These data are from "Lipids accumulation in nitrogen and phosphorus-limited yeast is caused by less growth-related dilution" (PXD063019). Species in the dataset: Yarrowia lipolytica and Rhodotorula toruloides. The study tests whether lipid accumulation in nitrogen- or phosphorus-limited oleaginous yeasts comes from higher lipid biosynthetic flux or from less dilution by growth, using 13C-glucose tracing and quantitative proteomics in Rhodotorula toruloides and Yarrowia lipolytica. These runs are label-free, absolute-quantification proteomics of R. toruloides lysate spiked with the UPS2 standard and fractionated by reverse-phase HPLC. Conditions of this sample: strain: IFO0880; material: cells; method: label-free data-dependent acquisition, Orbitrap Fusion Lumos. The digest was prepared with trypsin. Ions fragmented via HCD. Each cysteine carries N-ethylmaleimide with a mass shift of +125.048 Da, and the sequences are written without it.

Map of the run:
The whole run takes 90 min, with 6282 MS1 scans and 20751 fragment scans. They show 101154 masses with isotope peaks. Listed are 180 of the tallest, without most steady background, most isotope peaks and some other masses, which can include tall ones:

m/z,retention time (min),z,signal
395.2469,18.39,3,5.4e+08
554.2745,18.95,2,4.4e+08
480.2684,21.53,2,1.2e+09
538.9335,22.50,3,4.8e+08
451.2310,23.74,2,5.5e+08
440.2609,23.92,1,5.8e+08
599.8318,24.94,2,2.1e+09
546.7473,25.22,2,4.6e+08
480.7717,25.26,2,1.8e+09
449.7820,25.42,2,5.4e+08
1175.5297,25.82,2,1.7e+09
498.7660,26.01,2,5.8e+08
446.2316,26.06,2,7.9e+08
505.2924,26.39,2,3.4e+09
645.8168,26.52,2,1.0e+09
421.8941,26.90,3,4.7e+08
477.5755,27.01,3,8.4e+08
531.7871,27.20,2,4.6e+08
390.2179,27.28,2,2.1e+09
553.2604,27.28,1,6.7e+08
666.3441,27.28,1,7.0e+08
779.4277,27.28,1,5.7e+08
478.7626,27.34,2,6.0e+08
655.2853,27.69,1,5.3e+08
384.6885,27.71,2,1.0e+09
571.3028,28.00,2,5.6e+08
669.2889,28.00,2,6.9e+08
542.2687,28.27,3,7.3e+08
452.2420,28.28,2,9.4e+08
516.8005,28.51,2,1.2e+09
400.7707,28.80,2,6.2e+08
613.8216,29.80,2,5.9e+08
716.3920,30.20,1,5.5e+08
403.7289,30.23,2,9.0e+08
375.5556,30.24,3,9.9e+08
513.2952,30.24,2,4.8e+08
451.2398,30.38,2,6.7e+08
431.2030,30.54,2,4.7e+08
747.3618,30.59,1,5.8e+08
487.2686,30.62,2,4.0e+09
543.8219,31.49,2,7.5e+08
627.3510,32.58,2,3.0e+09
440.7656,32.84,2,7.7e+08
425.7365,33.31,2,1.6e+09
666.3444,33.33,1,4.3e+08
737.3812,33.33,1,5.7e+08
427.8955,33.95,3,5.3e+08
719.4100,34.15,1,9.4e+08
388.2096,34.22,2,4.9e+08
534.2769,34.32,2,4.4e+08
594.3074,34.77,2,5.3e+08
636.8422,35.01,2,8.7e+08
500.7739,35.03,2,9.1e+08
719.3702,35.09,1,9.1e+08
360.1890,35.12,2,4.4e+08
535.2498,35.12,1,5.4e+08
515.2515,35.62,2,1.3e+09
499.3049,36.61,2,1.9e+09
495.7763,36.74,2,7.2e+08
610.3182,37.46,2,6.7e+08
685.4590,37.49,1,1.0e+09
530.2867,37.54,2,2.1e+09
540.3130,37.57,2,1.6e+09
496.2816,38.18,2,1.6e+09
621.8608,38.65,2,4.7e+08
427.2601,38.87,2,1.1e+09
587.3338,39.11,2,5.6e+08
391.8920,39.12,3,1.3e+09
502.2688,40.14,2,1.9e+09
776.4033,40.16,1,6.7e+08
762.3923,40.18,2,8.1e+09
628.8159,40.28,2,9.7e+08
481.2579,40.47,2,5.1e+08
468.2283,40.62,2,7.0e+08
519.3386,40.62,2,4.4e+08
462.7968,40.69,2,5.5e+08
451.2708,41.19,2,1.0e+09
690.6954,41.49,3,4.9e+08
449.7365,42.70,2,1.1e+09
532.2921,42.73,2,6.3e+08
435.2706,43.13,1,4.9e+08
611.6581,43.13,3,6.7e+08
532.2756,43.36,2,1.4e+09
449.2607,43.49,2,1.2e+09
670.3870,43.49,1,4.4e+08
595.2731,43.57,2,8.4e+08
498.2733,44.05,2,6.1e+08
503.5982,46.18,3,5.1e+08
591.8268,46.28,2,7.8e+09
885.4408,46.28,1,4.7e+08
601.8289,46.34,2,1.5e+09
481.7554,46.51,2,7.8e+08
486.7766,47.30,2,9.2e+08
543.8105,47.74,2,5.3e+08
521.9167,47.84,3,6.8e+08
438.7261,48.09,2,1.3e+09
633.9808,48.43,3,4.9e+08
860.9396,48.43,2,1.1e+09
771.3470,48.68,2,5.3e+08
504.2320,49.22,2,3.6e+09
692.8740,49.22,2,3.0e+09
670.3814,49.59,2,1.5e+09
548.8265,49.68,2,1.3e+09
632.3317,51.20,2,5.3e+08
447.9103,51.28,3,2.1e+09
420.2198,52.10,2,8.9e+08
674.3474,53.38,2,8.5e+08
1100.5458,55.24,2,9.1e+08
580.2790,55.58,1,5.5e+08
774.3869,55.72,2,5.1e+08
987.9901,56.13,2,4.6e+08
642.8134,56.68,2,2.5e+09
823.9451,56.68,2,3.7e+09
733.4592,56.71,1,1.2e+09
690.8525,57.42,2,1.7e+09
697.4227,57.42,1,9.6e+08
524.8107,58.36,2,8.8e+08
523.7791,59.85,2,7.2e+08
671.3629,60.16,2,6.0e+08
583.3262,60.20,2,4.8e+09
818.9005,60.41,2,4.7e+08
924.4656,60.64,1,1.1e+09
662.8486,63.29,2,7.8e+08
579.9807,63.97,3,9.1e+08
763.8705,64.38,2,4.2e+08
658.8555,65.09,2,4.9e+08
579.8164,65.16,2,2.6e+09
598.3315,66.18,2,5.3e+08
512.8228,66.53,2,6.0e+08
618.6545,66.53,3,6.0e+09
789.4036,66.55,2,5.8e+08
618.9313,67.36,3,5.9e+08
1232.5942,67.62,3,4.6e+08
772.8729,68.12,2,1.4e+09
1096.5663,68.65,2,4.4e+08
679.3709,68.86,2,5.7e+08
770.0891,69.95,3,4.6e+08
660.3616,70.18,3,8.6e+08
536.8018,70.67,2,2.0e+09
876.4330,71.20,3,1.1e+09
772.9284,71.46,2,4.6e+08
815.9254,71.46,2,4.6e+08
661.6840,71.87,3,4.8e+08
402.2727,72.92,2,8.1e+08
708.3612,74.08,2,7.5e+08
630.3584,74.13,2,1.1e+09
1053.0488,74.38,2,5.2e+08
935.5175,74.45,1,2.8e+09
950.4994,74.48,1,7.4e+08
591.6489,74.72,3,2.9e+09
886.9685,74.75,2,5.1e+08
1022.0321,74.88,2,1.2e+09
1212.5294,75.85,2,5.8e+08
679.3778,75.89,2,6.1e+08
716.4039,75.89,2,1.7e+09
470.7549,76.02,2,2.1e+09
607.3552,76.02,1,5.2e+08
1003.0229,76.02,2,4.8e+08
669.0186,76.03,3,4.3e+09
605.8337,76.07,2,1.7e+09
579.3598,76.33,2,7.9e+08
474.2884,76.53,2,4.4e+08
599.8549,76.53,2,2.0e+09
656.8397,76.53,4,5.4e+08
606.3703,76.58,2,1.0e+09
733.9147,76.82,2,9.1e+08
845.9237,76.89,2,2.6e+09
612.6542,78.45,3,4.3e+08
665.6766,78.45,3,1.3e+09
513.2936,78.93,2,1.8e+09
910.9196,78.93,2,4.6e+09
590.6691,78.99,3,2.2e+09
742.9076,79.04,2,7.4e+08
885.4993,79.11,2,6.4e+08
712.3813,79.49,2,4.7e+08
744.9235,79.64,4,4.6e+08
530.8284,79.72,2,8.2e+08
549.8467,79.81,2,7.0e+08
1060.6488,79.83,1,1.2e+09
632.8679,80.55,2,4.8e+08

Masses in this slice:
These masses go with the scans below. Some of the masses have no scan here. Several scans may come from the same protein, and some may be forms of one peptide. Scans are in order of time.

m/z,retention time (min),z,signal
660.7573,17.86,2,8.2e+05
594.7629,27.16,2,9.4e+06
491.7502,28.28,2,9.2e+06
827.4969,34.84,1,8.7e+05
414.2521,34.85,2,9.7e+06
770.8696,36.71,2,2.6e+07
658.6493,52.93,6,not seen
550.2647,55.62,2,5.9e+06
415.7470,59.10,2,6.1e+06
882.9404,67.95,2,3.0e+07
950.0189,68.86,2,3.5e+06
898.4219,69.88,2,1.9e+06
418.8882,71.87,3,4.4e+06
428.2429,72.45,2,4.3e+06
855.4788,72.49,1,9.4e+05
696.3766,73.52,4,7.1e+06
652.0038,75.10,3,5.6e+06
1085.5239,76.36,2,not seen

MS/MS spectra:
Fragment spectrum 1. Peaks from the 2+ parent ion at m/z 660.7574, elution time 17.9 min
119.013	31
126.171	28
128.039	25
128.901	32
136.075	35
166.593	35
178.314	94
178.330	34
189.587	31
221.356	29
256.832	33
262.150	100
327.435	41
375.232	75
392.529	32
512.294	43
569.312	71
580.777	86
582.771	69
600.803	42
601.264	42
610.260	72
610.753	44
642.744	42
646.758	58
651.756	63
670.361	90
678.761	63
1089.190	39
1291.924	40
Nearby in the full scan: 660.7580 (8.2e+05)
Matched peaks: -
Leading candidate: unknown

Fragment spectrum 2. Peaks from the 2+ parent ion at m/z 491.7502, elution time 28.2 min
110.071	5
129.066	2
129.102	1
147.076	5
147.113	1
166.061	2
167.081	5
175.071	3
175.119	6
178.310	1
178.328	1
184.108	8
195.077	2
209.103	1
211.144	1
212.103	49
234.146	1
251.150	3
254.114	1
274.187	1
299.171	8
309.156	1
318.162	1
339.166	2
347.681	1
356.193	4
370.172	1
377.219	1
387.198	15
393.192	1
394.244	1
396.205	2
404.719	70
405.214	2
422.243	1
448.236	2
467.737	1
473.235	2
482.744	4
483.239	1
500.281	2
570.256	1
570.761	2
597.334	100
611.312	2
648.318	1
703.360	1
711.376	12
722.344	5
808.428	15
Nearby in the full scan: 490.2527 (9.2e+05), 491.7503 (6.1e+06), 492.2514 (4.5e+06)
Matched peaks: 175.119 = y_1, 387.198 = y_3, 500.281 = y_4, 597.334 = y_5, 299.171 = y_5 2+, 711.376 = y_6, 356.193 = y_6 2+, 808.428 = y_7, 404.719 = y_7 2+, 448.236 = y_8 2+, 175.071 = b_2, 370.172 = y_3-NH3, 347.681 = y_6-NH3 2+, 396.205 = y_7-NH3 2+, 254.114 = b_3-H2O, 147.076 = a_2, 482.744 = prec-H2O 2+, 483.239 = prec-NH3 2+, 184.108 = int. PN-CO, 211.144 = int. PL, 212.103 = int. PN, 309.156 = int. PNP
Leading candidate: SSPNPLPDR [99%]
Protein: SGT1 protein-domain containing protein (FGENESH: predicted gene_5.151, A0A0K3CDW5)

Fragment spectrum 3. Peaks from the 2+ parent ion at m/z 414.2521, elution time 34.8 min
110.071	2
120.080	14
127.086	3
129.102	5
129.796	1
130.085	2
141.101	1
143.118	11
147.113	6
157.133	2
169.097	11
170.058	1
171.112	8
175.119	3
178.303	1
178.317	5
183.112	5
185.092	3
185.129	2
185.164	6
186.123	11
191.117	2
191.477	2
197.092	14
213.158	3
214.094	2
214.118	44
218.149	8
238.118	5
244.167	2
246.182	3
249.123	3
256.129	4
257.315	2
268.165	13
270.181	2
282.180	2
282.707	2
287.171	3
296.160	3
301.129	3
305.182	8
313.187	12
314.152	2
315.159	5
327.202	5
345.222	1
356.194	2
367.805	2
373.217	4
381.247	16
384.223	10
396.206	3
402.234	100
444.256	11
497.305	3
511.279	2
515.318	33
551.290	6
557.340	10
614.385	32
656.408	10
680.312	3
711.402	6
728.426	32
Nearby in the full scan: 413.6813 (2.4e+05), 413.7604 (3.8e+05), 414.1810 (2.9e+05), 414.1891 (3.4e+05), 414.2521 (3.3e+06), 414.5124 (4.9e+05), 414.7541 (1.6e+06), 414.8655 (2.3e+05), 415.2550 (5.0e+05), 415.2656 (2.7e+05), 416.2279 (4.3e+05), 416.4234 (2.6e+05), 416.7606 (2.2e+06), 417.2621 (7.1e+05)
Matched peaks: 147.113 = y_1, 218.149 = y_2, 305.182 = y_3, 402.234 = y_4, 515.318 = y_5, 614.385 = y_6, 728.426 = y_7, 214.118 = b_2, 313.187 = b_3, 129.102 = y_1-H2O, 130.085 = y_1-NH3, 287.171 = y_3-H2O, 384.223 = y_4-H2O, 497.305 = y_5-H2O, 711.402 = y_7-NH3, 197.092 = b_2-NH3, 296.160 = b_3-NH3, 186.123 = a_2, 185.092 = int. PS, 185.164 = int. VI-CO, 213.158 = int. VI, 238.118 = int. PSA-H2O, 256.129 = int. PSA, 327.202 = int. NVI
Leading candidate: VNVIPSAK [99%]
Protein: SGT1 protein-domain containing protein (FGENESH: predicted gene_5.151, A0A0K3CDW5)

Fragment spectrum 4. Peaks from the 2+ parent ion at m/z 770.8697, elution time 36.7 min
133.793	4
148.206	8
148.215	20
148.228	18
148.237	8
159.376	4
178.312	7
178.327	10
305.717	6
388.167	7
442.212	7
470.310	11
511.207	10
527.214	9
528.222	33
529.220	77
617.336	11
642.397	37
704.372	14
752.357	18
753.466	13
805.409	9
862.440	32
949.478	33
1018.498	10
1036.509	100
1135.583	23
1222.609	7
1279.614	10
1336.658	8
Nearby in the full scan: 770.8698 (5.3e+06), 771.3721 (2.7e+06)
Matched peaks: 617.336 = y_6, 704.372 = y_7, 805.409 = y_8, 862.440 = y_9, 949.478 = y_10, 1036.509 = y_11, 1135.583 = y_12, 1222.609 = y_13, 1279.614 = y_14, 1336.658 = y_15, 1018.498 = y_11-H2O, 388.167 = b_5-H2O
Leading candidate: GFGGSVSSGTSGNGLTR [99%]
Protein: Adenylate cyclase (FGENESH: predicted gene_3.471, A0A0K3C8T6)

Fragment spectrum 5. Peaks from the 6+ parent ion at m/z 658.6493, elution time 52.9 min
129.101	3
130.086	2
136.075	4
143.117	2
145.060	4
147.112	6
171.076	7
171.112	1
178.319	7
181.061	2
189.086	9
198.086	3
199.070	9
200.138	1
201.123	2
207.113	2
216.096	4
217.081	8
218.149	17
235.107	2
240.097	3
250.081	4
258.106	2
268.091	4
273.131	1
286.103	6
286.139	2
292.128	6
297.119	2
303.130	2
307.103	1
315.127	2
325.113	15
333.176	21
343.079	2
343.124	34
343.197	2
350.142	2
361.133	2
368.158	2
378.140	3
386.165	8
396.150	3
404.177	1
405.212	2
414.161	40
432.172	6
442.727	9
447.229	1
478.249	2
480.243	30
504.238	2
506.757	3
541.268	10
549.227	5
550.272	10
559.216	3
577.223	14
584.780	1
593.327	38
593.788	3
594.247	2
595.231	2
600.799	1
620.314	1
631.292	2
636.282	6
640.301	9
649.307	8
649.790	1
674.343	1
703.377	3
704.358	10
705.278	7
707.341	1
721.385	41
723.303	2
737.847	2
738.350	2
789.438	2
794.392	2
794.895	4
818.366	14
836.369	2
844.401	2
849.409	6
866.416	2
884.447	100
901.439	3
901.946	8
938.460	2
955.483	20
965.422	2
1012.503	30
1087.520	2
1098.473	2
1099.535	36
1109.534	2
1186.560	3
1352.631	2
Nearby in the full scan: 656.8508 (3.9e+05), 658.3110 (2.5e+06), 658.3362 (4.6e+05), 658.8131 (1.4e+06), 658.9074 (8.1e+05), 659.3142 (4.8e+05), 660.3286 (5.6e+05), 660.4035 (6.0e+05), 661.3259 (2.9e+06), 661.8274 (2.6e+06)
Matched peaks: -
Leading candidate: no reliable match
A peptide near this m/z would explain some peaks: ESSGAYQLFDAK/2 at m/z 658.31, with 147.112 = y_1, 217.081 = b_2, 218.149 = y_2, 333.176 = y_3, 361.133 = b_4, 432.172 = b_5, 480.243 = y_4, 593.327 = y_5, 595.231 = b_6, 721.385 = y_6, 884.447 = y_7, 955.483 = y_8, 1012.503 = y_9, 1098.473 = b_10, 1099.535 = y_10

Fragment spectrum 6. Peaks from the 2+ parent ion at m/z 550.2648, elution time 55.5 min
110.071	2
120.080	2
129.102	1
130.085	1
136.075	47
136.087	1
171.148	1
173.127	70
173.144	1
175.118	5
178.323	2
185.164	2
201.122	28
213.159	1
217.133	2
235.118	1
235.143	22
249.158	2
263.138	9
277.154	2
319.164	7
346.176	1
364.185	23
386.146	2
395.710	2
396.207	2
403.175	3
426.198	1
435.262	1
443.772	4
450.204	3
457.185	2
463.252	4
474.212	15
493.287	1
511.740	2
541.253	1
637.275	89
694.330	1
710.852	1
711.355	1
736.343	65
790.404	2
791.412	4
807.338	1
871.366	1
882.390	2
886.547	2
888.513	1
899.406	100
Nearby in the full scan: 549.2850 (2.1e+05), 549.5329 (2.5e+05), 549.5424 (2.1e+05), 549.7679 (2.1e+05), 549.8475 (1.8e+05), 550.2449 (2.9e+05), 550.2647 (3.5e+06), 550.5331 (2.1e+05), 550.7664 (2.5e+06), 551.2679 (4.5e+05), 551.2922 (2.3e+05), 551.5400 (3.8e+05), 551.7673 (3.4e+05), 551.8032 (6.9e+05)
Matched peaks: 175.118 = y_1, 403.175 = y_2, 474.212 = y_3, 637.275 = y_4, 736.343 = y_5, 899.406 = y_6, 450.204 = y_6 2+, 201.122 = b_2, 364.185 = b_3, 463.252 = b_4, 386.146 = y_2-NH3, 457.185 = y_3-NH3, 346.176 = b_3-H2O, 173.127 = a_2, 541.253 = prec-H2O 2+, 235.143 = int. YV-CO, 249.158 = int. LY-CO, 263.138 = int. YV, 277.154 = int. LY, 426.198 = int. YVY, 136.075 = immonium Y
Leading candidate: SLYVYACR [99%]
Protein: Proteophosphoglycan ppg4 (AAT19DRAFT_10590, A0A2S9ZZ68)

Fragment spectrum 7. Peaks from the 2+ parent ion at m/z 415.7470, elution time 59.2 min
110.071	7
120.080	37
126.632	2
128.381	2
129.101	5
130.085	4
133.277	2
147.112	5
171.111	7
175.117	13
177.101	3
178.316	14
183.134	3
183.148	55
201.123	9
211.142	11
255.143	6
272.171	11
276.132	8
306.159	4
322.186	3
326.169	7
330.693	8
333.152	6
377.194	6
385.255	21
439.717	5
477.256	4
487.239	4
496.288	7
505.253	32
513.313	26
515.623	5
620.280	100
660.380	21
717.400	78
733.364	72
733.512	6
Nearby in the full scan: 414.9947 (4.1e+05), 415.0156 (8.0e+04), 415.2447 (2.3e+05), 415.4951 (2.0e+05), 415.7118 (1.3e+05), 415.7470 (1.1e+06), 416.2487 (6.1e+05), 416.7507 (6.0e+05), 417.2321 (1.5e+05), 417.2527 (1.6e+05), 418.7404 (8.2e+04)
Matched peaks: 175.117 = y_1, 272.171 = y_2, 385.255 = y_3, 513.313 = y_4, 660.380 = y_5, 330.693 = y_5 2+, 717.400 = y_6, 171.111 = b_2, 255.143 = y_2-NH3, 496.288 = y_4-NH3, 333.152 = int. GFQ, 120.080 = immonium F
Leading candidate: LGFQLPR [99%]
Protein: SGT1 protein-domain containing protein (FGENESH: predicted gene_5.151, A0A0K3CDW5)

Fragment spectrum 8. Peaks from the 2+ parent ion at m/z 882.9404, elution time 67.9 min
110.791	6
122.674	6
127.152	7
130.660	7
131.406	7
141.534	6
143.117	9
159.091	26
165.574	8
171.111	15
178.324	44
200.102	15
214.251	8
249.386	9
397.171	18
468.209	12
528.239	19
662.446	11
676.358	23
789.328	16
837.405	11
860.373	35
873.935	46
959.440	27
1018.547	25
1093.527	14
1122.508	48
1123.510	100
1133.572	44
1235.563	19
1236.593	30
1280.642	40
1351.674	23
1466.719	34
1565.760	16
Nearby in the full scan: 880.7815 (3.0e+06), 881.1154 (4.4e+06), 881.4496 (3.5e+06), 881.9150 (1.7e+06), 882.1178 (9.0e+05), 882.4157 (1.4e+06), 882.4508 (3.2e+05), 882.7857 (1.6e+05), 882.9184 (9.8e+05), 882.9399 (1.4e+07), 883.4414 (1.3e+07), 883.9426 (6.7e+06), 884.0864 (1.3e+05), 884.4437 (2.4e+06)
Matched peaks: 676.358 = y_6, 1018.547 = y_9, 1133.572 = y_10, 1280.642 = y_11, 1351.674 = y_12, 1565.760 = y_14, 200.102 = b_2, 397.171 = b_4-NH3, 468.209 = b_5-NH3, 873.935 = prec-H2O 2+
Leading candidate: QAVDAFDTQISDVSLR [90%]
Protein: Proteophosphoglycan ppg4 (AAT19DRAFT_10590, A0A2S9ZZ68)

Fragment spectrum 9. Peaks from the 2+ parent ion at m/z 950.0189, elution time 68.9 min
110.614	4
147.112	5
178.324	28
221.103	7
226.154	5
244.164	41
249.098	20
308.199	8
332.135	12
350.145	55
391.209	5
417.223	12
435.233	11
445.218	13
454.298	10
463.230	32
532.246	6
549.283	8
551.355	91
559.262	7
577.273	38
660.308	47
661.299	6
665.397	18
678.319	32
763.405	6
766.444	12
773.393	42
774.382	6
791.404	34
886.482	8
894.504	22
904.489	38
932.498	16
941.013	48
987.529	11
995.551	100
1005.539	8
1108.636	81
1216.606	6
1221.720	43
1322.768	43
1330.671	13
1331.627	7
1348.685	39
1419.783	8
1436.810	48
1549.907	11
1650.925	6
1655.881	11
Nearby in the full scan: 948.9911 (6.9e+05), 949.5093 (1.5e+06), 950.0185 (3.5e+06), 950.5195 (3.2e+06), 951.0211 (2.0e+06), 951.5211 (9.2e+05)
Matched peaks: 147.112 = y_1, 244.164 = y_2, 454.298 = y_4, 551.355 = y_5, 665.397 = y_6, 766.444 = y_7, 894.504 = y_8, 995.551 = y_9, 1108.636 = y_10, 1221.720 = y_11, 1322.768 = y_12, 1436.810 = y_13, 1549.907 = y_14, 249.098 = b_2, 350.145 = b_3, 463.230 = b_4, 577.273 = b_5, 678.319 = b_6, 791.404 = b_7, 904.489 = b_8, 1005.539 = b_9, 1348.685 = b_12, 1655.881 = b_15, 226.154 = y_2-H2O, 1419.783 = y_13-NH3, 332.135 = b_3-H2O, 445.218 = b_4-H2O, 559.262 = b_5-H2O, 660.308 = b_6-H2O, 661.299 = b_6-NH3, 773.393 = b_7-H2O, 774.382 = b_7-NH3, 886.482 = b_8-H2O, 987.529 = b_9-H2O, 1330.671 = b_12-H2O, 221.103 = a_2, 435.233 = a_4, 763.405 = a_7, 941.013 = prec-H2O 2+, 308.199 = int. PPL
Leading candidate: (pyro)-QHTLNTLITQTNPPLPK [99%]
Protein: Ribosome biogenesis protein SLX9 (RHTO0S_08e02476g, A0A061B251)

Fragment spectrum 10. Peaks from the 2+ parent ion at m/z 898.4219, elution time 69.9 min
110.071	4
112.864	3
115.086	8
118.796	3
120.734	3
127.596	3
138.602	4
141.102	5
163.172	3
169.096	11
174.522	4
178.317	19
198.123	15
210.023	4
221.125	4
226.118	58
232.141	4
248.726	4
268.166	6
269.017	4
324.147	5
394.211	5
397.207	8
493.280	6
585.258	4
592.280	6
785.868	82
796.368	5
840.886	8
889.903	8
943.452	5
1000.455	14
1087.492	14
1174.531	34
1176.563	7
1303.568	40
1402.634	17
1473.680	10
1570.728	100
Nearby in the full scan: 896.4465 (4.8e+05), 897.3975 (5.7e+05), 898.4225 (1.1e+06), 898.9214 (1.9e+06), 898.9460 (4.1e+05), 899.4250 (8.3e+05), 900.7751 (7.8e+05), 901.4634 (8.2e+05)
Matched peaks: 232.141 = y_2, 592.280 = y_5, 943.452 = y_8, 1000.455 = y_9, 1087.492 = y_10, 1174.531 = y_11, 1303.568 = y_12, 1402.634 = y_13, 1473.680 = y_14, 1570.728 = y_15, 785.868 = y_15 2+, 226.118 = b_2, 394.211 = b_4, 493.280 = b_5, 796.368 = b_8, 840.886 = y_16-H2O 2+, 198.123 = a_2, 889.903 = prec-NH3 2+, 141.102 = int. PA-CO, 169.096 = int. PA, 268.166 = int. PAV, 397.207 = int. PAVE
Leading candidate: PQPAVESSGGFFSSWGR [99%]
Protein: BY PROTMAP: gi|342321207|gb|EGU13142.1| Mitochondrial outer membrane protein IML2 [Rhodotorula glutinis ATCC 204091] (FGENESH: predicted gene_12.109, A0A0K3CM87)

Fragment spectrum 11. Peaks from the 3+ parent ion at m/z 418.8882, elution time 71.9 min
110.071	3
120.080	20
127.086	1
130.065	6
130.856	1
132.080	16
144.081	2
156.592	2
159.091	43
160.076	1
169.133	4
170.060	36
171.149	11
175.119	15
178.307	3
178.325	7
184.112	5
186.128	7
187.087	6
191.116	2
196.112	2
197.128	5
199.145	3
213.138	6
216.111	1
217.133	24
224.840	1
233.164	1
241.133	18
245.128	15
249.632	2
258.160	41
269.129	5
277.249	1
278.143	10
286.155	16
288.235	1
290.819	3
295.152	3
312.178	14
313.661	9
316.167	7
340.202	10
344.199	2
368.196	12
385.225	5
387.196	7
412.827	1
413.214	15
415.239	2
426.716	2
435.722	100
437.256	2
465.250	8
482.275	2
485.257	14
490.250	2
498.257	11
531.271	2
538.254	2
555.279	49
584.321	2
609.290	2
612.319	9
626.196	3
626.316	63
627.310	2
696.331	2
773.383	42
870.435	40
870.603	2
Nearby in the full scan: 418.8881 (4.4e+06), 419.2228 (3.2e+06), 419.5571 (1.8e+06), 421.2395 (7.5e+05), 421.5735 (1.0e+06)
Matched peaks: 175.119 = y_1, 312.178 = y_2, 156.592 = y_2 2+, 498.257 = y_3, 249.632 = y_3 2+, 555.279 = y_4, 278.143 = y_4 2+, 626.316 = y_5, 313.661 = y_5 2+, 773.383 = y_6, 387.196 = y_6 2+, 870.435 = y_7, 435.722 = y_7 2+, 290.819 = y_7 3+, 485.257 = y_8 2+, 286.155 = b_2, 385.225 = b_3, 482.275 = b_4, 295.152 = y_2-NH3, 538.254 = y_4-NH3, 609.290 = y_5-NH3, 258.160 = a_2, 413.214 = prec-NH3 3+, 169.133 = int. VP-CO, 171.149 = int. VV-CO, 197.128 = int. VP, 199.145 = int. VV, 217.133 = int. PF-CO, 245.128 = int. PF, 316.167 = int. PFA, 344.199 = int. VPF, 110.071 = immonium H, 120.080 = immonium F, 159.091 = immonium W
Leading candidate: WVVPFAGWHR [99%]
Protein: BY PROTMAP: gi|342321207|gb|EGU13142.1| Mitochondrial outer membrane protein IML2 [Rhodotorula glutinis ATCC 204091] (FGENESH: predicted gene_12.109, A0A0K3CM87)

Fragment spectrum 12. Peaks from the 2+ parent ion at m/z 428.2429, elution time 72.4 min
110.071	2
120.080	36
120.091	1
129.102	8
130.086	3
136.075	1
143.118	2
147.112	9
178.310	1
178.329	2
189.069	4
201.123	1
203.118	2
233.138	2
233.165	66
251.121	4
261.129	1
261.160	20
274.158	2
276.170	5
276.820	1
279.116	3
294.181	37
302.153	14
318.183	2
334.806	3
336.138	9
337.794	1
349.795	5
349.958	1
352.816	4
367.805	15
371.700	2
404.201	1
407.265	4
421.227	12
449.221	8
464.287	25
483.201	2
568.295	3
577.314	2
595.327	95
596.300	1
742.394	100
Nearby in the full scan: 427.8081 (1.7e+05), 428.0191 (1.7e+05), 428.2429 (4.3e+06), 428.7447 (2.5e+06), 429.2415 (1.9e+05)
Matched peaks: 147.112 = y_1, 294.181 = y_2, 407.265 = y_3, 464.287 = y_4, 595.327 = y_5, 742.394 = y_6, 371.700 = y_6 2+, 261.160 = b_2, 449.221 = b_4, 129.102 = y_1-H2O, 130.086 = y_1-NH3, 276.170 = y_2-H2O, 233.165 = a_2, 421.227 = a_4, 189.069 = int. MG, 251.121 = int. FM-CO, 279.116 = int. FM, 302.153 = int. MGI, 318.183 = int. GIF, 336.138 = int. FMG, 120.080 = immonium F
Leading candidate: IFMGIFK [99%]
Protein: BY PROTMAP: gi|342321207|gb|EGU13142.1| Mitochondrial outer membrane protein IML2 [Rhodotorula glutinis ATCC 204091] (FGENESH: predicted gene_12.109, A0A0K3CM87)

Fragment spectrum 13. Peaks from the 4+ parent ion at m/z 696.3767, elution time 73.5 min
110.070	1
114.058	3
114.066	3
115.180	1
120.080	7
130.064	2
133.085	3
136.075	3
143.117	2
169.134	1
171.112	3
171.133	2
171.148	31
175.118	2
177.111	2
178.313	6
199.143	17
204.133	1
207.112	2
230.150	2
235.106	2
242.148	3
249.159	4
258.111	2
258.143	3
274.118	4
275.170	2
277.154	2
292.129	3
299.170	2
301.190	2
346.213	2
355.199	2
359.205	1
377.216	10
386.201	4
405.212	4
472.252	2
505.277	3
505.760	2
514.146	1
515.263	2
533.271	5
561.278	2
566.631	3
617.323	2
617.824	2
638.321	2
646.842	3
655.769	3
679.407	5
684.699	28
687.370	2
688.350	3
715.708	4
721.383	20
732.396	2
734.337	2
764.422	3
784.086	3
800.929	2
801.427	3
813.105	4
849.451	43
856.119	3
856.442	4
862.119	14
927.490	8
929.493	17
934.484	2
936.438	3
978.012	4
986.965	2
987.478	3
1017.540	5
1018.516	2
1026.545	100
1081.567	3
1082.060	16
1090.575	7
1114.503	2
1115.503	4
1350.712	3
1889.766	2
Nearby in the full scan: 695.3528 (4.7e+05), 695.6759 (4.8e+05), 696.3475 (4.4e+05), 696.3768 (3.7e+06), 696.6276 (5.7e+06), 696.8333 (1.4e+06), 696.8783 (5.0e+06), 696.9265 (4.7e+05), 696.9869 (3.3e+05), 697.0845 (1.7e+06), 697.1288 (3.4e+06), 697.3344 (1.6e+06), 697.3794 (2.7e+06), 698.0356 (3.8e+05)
Matched peaks: 175.118 = y_1, 617.323 = y_4, 688.350 = y_5, 801.427 = y_6, 1350.712 = y_12, 732.396 = y_13 2+, 800.929 = y_14 2+, 849.451 = y_15 2+, 566.631 = y_15 3+, 978.012 = y_18 2+, 1026.545 = y_19 2+, 684.699 = y_19 3+, 1090.575 = y_20 2+, 784.086 = y_22 3+, 813.105 = y_23 3+, 862.119 = y_24 3+, 646.842 = y_24 4+, 199.143 = b_2, 346.213 = b_3, 929.493 = b_9, 927.490 = b_18 2+, 1017.540 = y_19-H2O 2+, 1081.567 = y_20-H2O 2+, 1082.060 = y_20-NH3 2+, 472.252 = b_5-H2O, 171.148 = a_2, 143.117 = int. GI-CO, 171.112 = int. GI, 207.112 = int. FS-CO, 235.106 = int. FS, 242.148 = int. IQ, 258.143 = int. SGI, 274.118 = int. FSG-H2O, 292.129 = int. FSG, 299.170 = int. GIQ, 355.199 = int. PTGV, 386.201 = int. SGIQ, 405.212 = int. FSGI, 110.070 = immonium H, 120.080 = immonium F
Leading candidate: VVFSGIQPTGVPHIGNHLGALAQWQR [99%]
Protein: tryptophan--tRNA ligase (FGENESH: predicted gene_7.396, A0A0K3CI14)

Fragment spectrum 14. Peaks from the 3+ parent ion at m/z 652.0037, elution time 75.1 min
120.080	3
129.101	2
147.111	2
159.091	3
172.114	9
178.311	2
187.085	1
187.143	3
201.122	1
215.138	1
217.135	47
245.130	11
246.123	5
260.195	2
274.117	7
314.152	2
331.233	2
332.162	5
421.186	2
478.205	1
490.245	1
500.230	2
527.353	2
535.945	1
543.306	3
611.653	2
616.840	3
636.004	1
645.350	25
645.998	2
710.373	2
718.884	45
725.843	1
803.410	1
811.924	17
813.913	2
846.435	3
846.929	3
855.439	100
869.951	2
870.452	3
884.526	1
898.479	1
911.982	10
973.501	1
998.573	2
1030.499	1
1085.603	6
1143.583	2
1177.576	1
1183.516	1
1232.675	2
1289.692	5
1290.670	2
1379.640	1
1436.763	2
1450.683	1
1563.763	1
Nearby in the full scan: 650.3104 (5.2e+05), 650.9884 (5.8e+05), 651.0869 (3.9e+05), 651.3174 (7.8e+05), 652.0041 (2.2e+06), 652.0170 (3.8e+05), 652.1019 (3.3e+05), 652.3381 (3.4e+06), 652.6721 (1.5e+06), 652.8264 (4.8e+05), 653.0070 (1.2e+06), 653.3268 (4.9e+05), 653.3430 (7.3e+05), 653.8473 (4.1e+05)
Matched peaks: 147.111 = y_1, 260.195 = y_2, 331.233 = y_3, 527.353 = y_5, 884.526 = y_8, 998.573 = y_9, 1085.603 = y_10, 543.306 = y_10 2+, 1232.675 = y_11, 616.840 = y_11 2+, 1289.692 = y_12, 645.350 = y_12 2+, 1436.763 = y_13, 718.884 = y_13 2+, 811.924 = y_14 2+, 855.439 = y_15 2+, 911.982 = y_16 2+, 245.130 = b_2, 332.162 = b_3, 129.101 = y_1-H2O, 710.373 = y_13-NH3 2+, 803.410 = y_14-NH3 2+, 846.435 = y_15-H2O 2+, 846.929 = y_15-NH3 2+, 314.152 = b_3-H2O, 500.230 = b_4-H2O, 217.135 = a_2, 645.998 = prec-H2O 3+, 201.122 = int. IS, 246.123 = int. SW-CO, 274.117 = int. SW, 421.186 = int. SWF, 478.205 = int. SWFG, 120.080 = immonium F, 159.091 = immonium W
Leading candidate: MISWFGFSNSNRPVALK [99%]
Protein: BY PROTMAP: gi|342321207|gb|EGU13142.1| Mitochondrial outer membrane protein IML2 [Rhodotorula glutinis ATCC 204091] (FGENESH: predicted gene_12.109, A0A0K3CM87)

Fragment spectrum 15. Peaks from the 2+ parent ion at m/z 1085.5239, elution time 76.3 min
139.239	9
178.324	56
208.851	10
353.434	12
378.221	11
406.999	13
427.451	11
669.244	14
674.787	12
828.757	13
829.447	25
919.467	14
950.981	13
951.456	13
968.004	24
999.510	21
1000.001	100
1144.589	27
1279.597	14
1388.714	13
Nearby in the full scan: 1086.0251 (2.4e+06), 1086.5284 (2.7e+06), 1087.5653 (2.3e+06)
Matched peaks: 829.447 = y_8, 1144.589 = y_11, 1388.714 = y_13, 669.244 = b_8
Leading candidate: (pyro)-QAEGGEGGIMITVDPVTGAQTR [60%] / another sequence or form [40%]
Protein: BY PROTMAP: gi|472583233|gb|EMS20876.1| RAN protein binding protein [Rhodosporidium toruloides NP11] gi|647402642|emb|CDR48855.1| RHTO0S21e00298g1_1 [Rhodosporidium toruloides] (FGENESH: predicted gene_9.103, A0A0K3CNZ3), if the peptide is right

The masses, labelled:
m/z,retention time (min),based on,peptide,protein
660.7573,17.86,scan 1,no label,-
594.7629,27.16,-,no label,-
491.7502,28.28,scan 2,SSPNPLPDR,SGT1 protein-domain containing protein (A0A0K3CDW5)
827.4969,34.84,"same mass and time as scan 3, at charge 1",VNVIPSAK,SGT1 protein-domain containing protein (A0A0K3CDW5)
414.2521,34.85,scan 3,VNVIPSAK,SGT1 protein-domain containing protein (A0A0K3CDW5)
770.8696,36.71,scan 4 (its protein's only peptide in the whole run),GFGGSVSSGTSGNGLTR,Adenylate cyclase (A0A0K3C8T6) (rests on one peptide)
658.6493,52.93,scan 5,no label,-
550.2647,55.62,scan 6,SLYVYACR,Proteophosphoglycan ppg4 (A0A2S9ZZ68)
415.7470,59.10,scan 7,LGFQLPR,SGT1 protein-domain containing protein (A0A0K3CDW5)
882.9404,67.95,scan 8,QAVDAFDTQISDVSLR,Proteophosphoglycan ppg4 (A0A2S9ZZ68)
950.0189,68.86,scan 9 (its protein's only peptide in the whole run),(pyro)-QHTLNTLITQTNPPLPK,Ribosome biogenesis protein SLX9 (A0A061B251) (rests on one peptide)
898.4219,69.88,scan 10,PQPAVESSGGFFSSWGR,BY PROTMAP: gi|342321207|gb|EGU13142.1| Mitochondrial outer membrane protein IML2 [Rhodotorula glutinis ATCC 204091] (A0A0K3CM87)
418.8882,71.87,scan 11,WVVPFAGWHR,BY PROTMAP: gi|342321207|gb|EGU13142.1| Mitochondrial outer membrane protein IML2 [Rhodotorula glutinis ATCC 204091] (A0A0K3CM87)
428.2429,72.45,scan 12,IFMGIFK,BY PROTMAP: gi|342321207|gb|EGU13142.1| Mitochondrial outer membrane protein IML2 [Rhodotorula glutinis ATCC 204091] (A0A0K3CM87)
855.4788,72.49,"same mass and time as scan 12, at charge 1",IFMGIFK,BY PROTMAP: gi|342321207|gb|EGU13142.1| Mitochondrial outer membrane protein IML2 [Rhodotorula glutinis ATCC 204091] (A0A0K3CM87)
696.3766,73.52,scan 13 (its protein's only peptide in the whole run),VVFSGIQPTGVPHIGNHLGALAQWQR,tryptophan--tRNA ligase (A0A0K3CI14) (rests on one peptide)
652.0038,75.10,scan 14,MISWFGFSNSNRPVALK,BY PROTMAP: gi|342321207|gb|EGU13142.1| Mitochondrial outer membrane protein IML2 [Rhodotorula glutinis ATCC 204091] (A0A0K3CM87)
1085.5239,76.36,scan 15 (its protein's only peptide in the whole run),(pyro)-QAEGGEGGIMITVDPVTGAQTR (uncertain),"BY PROTMAP: gi|472583233|gb|EMS20876.1| RAN protein binding protein [Rhodosporidium toruloides NP11] gi|647402642|emb|CDR48855.1| RHTO0S21e00298g1_1 [Rhodosporidium toruloides] (A0A0K3CNZ3), if the peptide is right (rests on one peptide)"

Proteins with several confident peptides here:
- Scans 2, 3 and 7: 3 peptides of SGT1 protein-domain containing protein (FGENESH: predicted gene_5.151, A0A0K3CDW5). These scans cover residues 432-440, 729-736 and 885-891 of its 893 residues.
- Scans 6 and 8: 2 peptides of Proteophosphoglycan ppg4 (AAT19DRAFT_10590, A0A2S9ZZ68). These scans cover residues 612-627 and 927-934 of its 1158 residues.
- Scans 10, 11, 12 and 14: 4 peptides of BY PROTMAP: gi|342321207|gb|EGU13142.1| Mitochondrial outer membrane protein IML2 [Rhodotorula glutinis ATCC 204091] (FGENESH: predicted gene_12.109, A0A0K3CM87). These scans cover residues 137-143, 174-190, 305-321 and 695-704 of its 775 residues.